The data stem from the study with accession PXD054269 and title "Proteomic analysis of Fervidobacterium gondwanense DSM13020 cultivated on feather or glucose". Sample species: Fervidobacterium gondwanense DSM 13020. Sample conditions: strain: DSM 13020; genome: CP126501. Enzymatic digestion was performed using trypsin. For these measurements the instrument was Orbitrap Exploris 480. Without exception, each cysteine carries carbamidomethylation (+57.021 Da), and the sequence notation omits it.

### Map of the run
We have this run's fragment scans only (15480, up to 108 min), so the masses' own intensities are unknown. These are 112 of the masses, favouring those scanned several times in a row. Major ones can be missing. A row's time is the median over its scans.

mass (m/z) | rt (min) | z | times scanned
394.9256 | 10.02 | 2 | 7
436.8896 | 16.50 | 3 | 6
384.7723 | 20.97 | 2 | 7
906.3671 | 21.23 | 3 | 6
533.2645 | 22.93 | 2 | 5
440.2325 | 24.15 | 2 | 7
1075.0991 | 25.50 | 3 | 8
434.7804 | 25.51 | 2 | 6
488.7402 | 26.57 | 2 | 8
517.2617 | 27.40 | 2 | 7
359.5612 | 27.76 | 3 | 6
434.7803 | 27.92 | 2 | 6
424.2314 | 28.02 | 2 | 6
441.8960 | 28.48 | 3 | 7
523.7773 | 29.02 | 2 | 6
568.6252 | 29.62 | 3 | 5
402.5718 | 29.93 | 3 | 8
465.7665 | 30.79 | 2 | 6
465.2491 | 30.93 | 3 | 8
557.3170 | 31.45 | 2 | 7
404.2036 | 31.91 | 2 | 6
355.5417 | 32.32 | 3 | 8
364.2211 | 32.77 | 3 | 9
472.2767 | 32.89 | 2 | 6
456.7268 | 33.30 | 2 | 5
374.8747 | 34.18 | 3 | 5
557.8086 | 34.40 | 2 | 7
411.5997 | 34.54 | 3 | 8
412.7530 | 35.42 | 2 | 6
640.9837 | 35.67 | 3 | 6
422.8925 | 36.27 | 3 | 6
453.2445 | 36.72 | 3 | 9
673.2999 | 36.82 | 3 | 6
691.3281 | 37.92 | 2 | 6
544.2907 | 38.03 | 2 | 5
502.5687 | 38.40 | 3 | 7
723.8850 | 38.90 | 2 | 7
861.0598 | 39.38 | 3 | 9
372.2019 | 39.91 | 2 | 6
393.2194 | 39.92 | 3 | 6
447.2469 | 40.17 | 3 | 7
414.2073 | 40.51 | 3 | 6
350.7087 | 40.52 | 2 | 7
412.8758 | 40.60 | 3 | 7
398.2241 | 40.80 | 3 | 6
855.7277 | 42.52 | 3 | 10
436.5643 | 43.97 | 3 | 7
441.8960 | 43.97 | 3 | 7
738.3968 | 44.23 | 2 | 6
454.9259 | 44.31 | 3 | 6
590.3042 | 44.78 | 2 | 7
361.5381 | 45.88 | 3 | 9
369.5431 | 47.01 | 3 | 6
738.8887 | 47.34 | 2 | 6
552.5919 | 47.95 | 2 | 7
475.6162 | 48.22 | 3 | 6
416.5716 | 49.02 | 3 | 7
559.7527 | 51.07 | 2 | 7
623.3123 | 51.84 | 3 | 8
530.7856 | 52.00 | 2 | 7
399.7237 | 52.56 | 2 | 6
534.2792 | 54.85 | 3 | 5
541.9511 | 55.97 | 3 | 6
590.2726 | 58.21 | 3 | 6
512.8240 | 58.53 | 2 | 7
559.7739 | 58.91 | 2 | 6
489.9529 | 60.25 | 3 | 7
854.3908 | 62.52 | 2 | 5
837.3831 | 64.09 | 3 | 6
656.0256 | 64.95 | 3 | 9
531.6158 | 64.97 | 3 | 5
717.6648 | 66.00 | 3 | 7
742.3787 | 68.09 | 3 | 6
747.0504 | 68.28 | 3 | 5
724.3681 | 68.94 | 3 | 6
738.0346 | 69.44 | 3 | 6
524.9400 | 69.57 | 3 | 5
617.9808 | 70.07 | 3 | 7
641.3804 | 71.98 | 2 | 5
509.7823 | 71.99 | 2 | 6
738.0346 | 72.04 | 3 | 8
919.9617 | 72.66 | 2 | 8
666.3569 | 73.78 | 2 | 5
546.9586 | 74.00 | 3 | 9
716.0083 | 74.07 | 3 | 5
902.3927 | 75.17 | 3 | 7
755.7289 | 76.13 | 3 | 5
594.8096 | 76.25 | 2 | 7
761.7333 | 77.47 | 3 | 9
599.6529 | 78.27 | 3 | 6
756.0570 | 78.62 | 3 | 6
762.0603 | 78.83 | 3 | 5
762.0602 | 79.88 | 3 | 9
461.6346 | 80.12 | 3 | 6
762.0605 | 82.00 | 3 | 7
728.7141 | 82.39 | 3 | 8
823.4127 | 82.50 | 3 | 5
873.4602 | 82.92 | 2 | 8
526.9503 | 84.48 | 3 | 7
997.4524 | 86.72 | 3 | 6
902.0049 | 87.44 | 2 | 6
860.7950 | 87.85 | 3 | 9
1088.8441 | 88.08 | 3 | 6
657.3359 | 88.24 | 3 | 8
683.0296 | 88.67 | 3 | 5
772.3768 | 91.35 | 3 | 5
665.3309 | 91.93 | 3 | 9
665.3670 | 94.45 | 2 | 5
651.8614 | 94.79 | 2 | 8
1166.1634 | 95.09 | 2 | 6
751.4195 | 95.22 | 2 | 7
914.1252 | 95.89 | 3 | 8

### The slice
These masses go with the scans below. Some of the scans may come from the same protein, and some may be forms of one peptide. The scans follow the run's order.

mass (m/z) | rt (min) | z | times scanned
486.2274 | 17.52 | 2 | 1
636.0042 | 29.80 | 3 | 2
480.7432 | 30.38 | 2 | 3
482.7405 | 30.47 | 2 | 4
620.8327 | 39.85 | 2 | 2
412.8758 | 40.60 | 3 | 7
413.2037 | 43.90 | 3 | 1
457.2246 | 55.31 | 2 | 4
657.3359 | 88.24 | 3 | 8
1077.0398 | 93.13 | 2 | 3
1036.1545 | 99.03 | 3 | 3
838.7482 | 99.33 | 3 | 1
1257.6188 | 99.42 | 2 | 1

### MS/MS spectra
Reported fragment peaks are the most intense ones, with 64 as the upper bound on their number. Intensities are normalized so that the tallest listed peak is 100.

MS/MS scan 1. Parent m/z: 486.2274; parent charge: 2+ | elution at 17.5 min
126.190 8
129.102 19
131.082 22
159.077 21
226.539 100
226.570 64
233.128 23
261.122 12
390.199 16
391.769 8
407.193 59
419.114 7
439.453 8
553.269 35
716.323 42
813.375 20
Top candidate: ASPYYNEK
Estimated confidence: firm, 99%
Annotation: y3+ (390.199) | y4+ (553.269) | y5+ (716.323) | y6+ (813.375) | y6++ (407.193) | b2+ (159.077) | y1-H2O+ (129.102) | a2+ (131.082) | PY-CO internal (233.128) | PY internal (261.122)

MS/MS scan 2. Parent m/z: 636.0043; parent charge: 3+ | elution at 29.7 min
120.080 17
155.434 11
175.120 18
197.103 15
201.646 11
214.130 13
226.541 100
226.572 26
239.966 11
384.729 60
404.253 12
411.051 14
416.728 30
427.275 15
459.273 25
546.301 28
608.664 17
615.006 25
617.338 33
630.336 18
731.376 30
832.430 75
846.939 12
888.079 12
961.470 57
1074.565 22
Top candidate: GRPVKFM[Oxidation]IETNAGNTVR
Estimated confidence: firm, 99%
Annotation: y1+ (175.120) | y5+ (546.301) | y6+ (617.338) | y7+ (731.376) | y8+ (832.430) | y9+ (961.470) | y15++ (846.939) | b2+ (214.130) | b7++ (416.728) | b9+ (1074.565) | b2-NH3+ (197.103) | p-NH3+++ (630.336) | imm F (120.080)

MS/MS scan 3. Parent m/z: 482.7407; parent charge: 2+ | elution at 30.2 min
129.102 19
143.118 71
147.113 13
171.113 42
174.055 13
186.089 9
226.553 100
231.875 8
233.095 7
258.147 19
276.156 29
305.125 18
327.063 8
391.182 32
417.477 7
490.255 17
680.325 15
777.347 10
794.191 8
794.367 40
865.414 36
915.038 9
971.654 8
Top candidate: VANW[Trp->Kynurenin]VDEK
Estimated confidence: good, 90%
Annotation: y1+ (147.113) | y2+ (276.156) | y3+ (391.182) | y4+ (490.255) | y5+ (680.325) | y6+ (794.367) | y7+ (865.414) | b2+ (171.113) | y1-H2O+ (129.102) | y2-H2O+ (258.147) | y6-NH3+ (777.347) | a2+ (143.118) | AN internal (186.089) | NW[Trp->Kynurenin] internal (305.125)

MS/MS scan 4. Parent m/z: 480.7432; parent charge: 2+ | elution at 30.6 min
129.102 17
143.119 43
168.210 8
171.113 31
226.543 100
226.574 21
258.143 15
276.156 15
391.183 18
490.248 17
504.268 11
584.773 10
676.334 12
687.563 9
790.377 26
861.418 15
Relative to scan 3, this peptide measures about 4.00 Da lighter. Shared peaks include scan 3's b2+, y2+, y3+ and y4+. Moved by the same mass: scan 3's y5+ to 676.334, y6+ to 790.377, y7+ to 861.418.
Top candidate: VANWVDEK
Estimated confidence: firm, 99%
Annotation: y2+ (276.156) | y3+ (391.183) | y4+ (490.248) | y5+ (676.334) | y6+ (790.377) | y7+ (861.418) | b2+ (171.113) | y1-H2O+ (129.102) | y2-H2O+ (258.143) | a2+ (143.119)

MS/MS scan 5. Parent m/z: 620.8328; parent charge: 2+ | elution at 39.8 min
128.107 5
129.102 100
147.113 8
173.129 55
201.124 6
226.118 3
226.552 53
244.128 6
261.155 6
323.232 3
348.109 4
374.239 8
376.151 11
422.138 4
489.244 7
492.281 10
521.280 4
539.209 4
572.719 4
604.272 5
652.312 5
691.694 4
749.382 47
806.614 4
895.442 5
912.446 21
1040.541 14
Top candidate: TVKYPYDLNK
Estimated confidence: firm, 99%
Annotation: y1+ (147.113) | y2+ (261.155) | y3+ (374.239) | y6+ (749.382) | y7+ (912.446) | y8+ (1040.541) | b2+ (201.124) | b4+ (492.281) | y1-H2O+ (129.102) | y2-NH3+ (244.128) | a2+ (173.129) | PYD internal (376.151) | YPYD internal (539.209)

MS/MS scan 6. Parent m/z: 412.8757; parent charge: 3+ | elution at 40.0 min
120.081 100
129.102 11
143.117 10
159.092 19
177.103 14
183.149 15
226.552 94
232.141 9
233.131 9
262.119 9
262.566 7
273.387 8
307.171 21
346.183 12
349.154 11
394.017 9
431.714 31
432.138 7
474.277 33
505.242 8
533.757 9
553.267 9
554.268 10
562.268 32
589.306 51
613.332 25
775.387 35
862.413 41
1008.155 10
Top candidate: LGGFSWDKNGR
Estimated confidence: firm, 99%
Annotation: y2+ (232.141) | y3+ (346.183) | y4+ (474.277) | y5+ (589.306) | y6+ (775.387) | y7+ (862.413) | y7++ (431.714) | y8++ (505.242) | y9++ (533.757) | y10++ (562.268) | y10-H2O++ (553.267) | a2+ (143.117) | GGF internal (262.119) | imm F (120.081) | imm W (159.092)

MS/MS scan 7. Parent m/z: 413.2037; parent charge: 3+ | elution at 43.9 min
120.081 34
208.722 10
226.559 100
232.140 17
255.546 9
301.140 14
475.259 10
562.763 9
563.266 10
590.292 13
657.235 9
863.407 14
Compared with scan 6, the neutral mass is about 0.98 Da heavier. Recurring here: scan 6's y2+. Moved by the same mass, divided by the ion's charge: scan 6's y4+ to 475.259, y5+ to 590.292, y7+ to 863.407, y10++ to 562.763.
Top candidate: LGGFSWDKN[Deamidated]GR
Estimated confidence: firm, 98%
Annotation: y2+ (232.140) | y4+ (475.259) | y5+ (590.292) | y7+ (863.407) | y10++ (562.763) | imm F (120.081) | y10++ M+1 (563.266)

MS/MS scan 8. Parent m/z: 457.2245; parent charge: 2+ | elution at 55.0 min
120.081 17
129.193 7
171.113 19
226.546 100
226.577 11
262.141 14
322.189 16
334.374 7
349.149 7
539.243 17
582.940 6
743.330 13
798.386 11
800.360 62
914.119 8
Top candidate: LGGFSW[Trp->Kynurenin]DK
Estimated confidence: good, 85%
Lower-ranked matches: something else (speculative, 15%)
Annotation: y2+ (262.141) | y4+ (539.243) | y6+ (743.330) | y7+ (800.360) | b2+ (171.113) | GGFS internal (349.149) | imm F (120.081)

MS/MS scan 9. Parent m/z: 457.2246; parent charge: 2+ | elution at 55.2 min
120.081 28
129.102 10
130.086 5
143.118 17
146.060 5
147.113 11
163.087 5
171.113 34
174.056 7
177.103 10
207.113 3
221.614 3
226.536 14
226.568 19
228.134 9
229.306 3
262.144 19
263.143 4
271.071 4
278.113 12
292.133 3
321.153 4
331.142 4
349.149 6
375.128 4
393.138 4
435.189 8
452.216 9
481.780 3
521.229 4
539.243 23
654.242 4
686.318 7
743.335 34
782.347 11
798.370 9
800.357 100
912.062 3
The same precursor as scan 8 and at about the same time. The peaks in common include scan 8's b2+, y2+, y4+, y6+ and y7+.
Top candidate: LGGFSW[Trp->Kynurenin]DK
Estimated confidence: good, 90%
Annotation: y1+ (147.113) | y2+ (262.144) | y3+ (452.216) | y4+ (539.243) | y5+ (686.318) | y6+ (743.335) | y7+ (800.357) | b2+ (171.113) | b3+ (228.134) | y1-H2O+ (129.102) | y1-NH3+ (130.086) | y3-NH3+ (435.189) | y7-H2O+ (782.347) | a2+ (143.118) | SW[Trp->Kynurenin] internal (278.113) | GGFS internal (349.149) | SW[Trp->Kynurenin]D-H2O internal (375.128) | SW[Trp->Kynurenin]D internal (393.138) | imm F (120.081)

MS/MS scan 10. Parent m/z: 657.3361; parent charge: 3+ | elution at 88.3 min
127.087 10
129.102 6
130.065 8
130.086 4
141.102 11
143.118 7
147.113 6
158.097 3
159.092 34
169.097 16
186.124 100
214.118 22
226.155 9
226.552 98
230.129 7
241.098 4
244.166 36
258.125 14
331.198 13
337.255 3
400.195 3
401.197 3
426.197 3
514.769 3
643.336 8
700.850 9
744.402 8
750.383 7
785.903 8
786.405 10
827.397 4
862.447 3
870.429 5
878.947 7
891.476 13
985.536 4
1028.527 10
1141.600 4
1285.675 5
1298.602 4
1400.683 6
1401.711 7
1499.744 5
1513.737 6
Top candidate: NVWAVDGSLHFWNLSPK
Estimated confidence: firm, 99%
Annotation: y1+ (147.113) | y2+ (244.166) | y3+ (331.198) | y6+ (744.402) | y7+ (891.476) | y8+ (1028.527) | y8++ (514.769) | y9+ (1141.600) | y11+ (1285.675) | y11++ (643.336) | y12+ (1400.683) | y12++ (700.850) | y13+ (1499.744) | y13++ (750.383) | y14++ (785.903) | y15++ (878.947) | b2+ (214.118) | b3+ (400.195) | y1-H2O+ (129.102) | y1-NH3+ (130.086) | y2-H2O+ (226.155) | y15-NH3++ (870.429) | a2+ (186.124) | WA-CO internal (230.129) | WA internal (258.125) | imm W (159.092) | y14++ M+1 (786.405)

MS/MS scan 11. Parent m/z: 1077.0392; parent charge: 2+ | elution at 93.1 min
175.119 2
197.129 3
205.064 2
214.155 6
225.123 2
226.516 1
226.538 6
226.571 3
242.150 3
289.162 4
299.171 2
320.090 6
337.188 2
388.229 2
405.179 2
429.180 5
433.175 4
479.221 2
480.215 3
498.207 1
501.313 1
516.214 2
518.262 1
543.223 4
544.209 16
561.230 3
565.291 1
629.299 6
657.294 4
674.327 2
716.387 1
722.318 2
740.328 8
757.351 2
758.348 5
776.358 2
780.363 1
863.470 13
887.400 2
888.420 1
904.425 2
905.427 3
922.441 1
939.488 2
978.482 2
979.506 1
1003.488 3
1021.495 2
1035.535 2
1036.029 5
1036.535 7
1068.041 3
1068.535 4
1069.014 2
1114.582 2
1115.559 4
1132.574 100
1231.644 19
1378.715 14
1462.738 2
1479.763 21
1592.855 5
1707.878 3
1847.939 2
Top candidate: QLGM[Oxidation]DITFVPGDFNTLVNR
Estimated confidence: firm, 99%
Annotation: y1+ (175.119) | y2+ (289.162) | y3+ (388.229) | y4+ (501.313) | y7+ (863.470) | y8+ (978.482) | y9+ (1035.535) | y9++ (518.262) | y10+ (1132.574) | y11+ (1231.644) | y12+ (1378.715) | y13+ (1479.763) | y14+ (1592.855) | y15+ (1707.878) | b2+ (242.150) | b3+ (299.171) | b5+ (561.230) | b6+ (674.327) | b8+ (922.441) | b9+ (1021.495) | y10-H2O+ (1114.582) | y10-NH3+ (1115.559) | y13-NH3+ (1462.738) | y17-CH4SO+ (1847.939) | b2-NH3+ (225.123) | b4-NH3+ (429.180) | b5-H2O+ (543.223) | b5-NH3+ (544.209) | b6-NH3+ (657.294) | b7-H2O+ (757.351) | b7-NH3+ (758.348) | b8-H2O+ (904.425) | b9-H2O+ (1003.488) | a2+ (214.155) | p-H2O++ (1068.041) | p-NH3++ (1068.535) | VP internal (197.129) | GM[Oxidation] internal (205.064) | GM[Oxidation]D internal (320.090) | LGM[Oxidation]D internal (433.175)

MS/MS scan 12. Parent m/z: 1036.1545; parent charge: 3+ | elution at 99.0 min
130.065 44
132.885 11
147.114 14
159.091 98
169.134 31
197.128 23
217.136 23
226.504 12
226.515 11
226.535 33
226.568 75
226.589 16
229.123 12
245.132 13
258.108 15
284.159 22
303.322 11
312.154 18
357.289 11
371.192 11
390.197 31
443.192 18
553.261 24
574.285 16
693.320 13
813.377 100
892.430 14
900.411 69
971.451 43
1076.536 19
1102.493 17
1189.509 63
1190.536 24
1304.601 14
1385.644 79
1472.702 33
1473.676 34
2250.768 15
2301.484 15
Against scan 1, the neutral mass is about 2135.00 Da heavier. The peaks in common include scan 1's y3+, y4+ and y6+.
Top candidate: MIDTLFNGLAVEQW[Oxidation]SPVSMASPYYNEK
Estimated confidence: firm, 99%
Annotation: y1+ (147.114) | y3+ (390.197) | y4+ (553.261) | y6+ (813.377) | y7+ (900.411) | y8+ (971.451) | y9+ (1102.493) | y10+ (1189.509) | y12+ (1385.644) | y12++ (693.320) | y13+ (1472.702) | b2+ (245.132) | b5+ (574.285) | b8+ (892.430) | b10+ (1076.536) | b4-H2O+ (443.192) | a2+ (217.136) | PV-CO internal (169.134) | PV internal (197.128) | EQ internal (258.108) | SPV internal (284.159) | SPVS internal (371.192) | imm W (159.091)

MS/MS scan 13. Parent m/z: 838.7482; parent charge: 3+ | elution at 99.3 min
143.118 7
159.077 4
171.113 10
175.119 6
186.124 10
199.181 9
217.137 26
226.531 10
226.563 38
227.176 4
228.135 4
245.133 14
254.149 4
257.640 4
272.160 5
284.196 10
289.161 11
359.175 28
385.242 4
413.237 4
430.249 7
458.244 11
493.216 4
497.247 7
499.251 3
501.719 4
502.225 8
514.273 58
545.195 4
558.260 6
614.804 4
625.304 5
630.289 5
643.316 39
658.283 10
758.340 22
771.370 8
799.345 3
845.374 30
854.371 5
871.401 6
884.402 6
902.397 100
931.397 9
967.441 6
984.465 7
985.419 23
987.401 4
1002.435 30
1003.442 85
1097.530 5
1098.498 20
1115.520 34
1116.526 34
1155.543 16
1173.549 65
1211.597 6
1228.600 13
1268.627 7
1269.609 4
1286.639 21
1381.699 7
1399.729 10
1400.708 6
Top candidate: MLNVGDWDAIIIGLTGSDEPQGGR
Estimated confidence: firm, 99%
Annotation: y1+ (175.119) | y3+ (289.161) | y5+ (514.273) | y5++ (257.640) | y6+ (643.316) | y7+ (758.340) | y8+ (845.374) | y9+ (902.397) | y10+ (1003.442) | y10++ (502.225) | y11+ (1116.526) | y12+ (1173.549) | y13+ (1286.639) | y14+ (1399.729) | b2+ (245.133) | b3+ (359.175) | b4+ (458.244) | b6+ (630.289) | b8+ (931.397) | b9+ (1002.435) | b10+ (1115.520) | b11+ (1228.600) | y6-H2O+ (625.304) | y10-H2O++ (493.216) | y12-H2O+ (1155.543) | y13-H2O+ (1268.627) | y13-NH3+ (1269.609) | b7-NH3+ (799.345) | b10-NH3+ (1098.498) | a2+ (217.137) | a4+ (430.249) | IG-CO internal (143.118) | TG internal (159.077) | IG internal (171.113) | II-CO internal (199.181) | II internal (227.176) | LN internal (228.135) | GLT-H2O internal (254.149) | GLT internal (272.160) | IIG internal (284.196) | IGLT internal (385.242) | DAII internal (413.237)

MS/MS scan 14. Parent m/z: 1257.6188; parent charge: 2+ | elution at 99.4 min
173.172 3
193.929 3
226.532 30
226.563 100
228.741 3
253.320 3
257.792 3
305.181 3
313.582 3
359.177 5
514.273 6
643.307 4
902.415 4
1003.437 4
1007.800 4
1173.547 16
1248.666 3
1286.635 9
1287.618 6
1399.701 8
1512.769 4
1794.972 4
Same neutral mass as scan 13, at another charge and at about the same time. The peaks in common include that scan's b3+, y5+, y6+, y10+, y12+, y13+ and y14+.
Top candidate: MLNVGDWDAIIIGLTGSDEPQGGR
Estimated confidence: good, 90%
Annotation: y5+ (514.273) | y6+ (643.307) | y10+ (1003.437) | y12+ (1173.547) | y13+ (1286.635) | y14+ (1399.701) | b3+ (359.177)

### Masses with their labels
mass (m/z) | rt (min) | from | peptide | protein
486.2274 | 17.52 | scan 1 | ASPYYNEK | Peptide/nickel transport system substrate-binding protein (A0A1M7S0N2)
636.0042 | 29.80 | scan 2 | GRPVKFM[Oxidation]IETNAGNTVR | Peptide/nickel transport system substrate-binding protein (A0A1M7S0N2)
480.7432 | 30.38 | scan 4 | VANWVDEK | Peptide/nickel transport system substrate-binding protein (A0A1M7S0N2)
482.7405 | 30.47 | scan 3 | VANW[Trp->Kynurenin]VDEK | Peptide/nickel transport system substrate-binding protein (A0A1M7S0N2)
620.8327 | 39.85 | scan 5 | TVKYPYDLNK | Peptide/nickel transport system substrate-binding protein (A0A1M7S0N2)
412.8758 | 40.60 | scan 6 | LGGFSWDKNGR | Peptide/nickel transport system substrate-binding protein (A0A1M7S0N2)
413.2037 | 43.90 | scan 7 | LGGFSWDKN[Deamidated]GR | Peptide/nickel transport system substrate-binding protein (A0A1M7S0N2)
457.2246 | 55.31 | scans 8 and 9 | LGGFSW[Trp->Kynurenin]DK | Peptide/nickel transport system substrate-binding protein (A0A1M7S0N2)
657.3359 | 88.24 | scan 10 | NVWAVDGSLHFWNLSPK | Peptide/nickel transport system substrate-binding protein (A0A1M7S0N2)
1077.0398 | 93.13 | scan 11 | QLGM[Oxidation]DITFVPGDFNTLVNR | Peptide/nickel transport system substrate-binding protein (A0A1M7S0N2)
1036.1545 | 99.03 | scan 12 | MIDTLFNGLAVEQW[Oxidation]SPVSMASPYYNEK | Peptide/nickel transport system substrate-binding protein (A0A1M7S0N2)
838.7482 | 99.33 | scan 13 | MLNVGDWDAIIIGLTGSDEPQGGR | Peptide/nickel transport system substrate-binding protein (A0A1M7S0N2)
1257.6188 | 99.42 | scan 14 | MLNVGDWDAIIIGLTGSDEPQGGR | Peptide/nickel transport system substrate-binding protein (A0A1M7S0N2)

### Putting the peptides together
- Scans 1, 2, 3, 4, 5, 6, 7, 8, 9, 10, 11, 12, 13 and 14: 10 peptides of Peptide/nickel transport system substrate-binding protein (SAMN02745226_00411, A0A1M7S0N2). These scans cover residues 339-365, 367-376, 383-393, 399-415 and 428-495 of its 577 residues.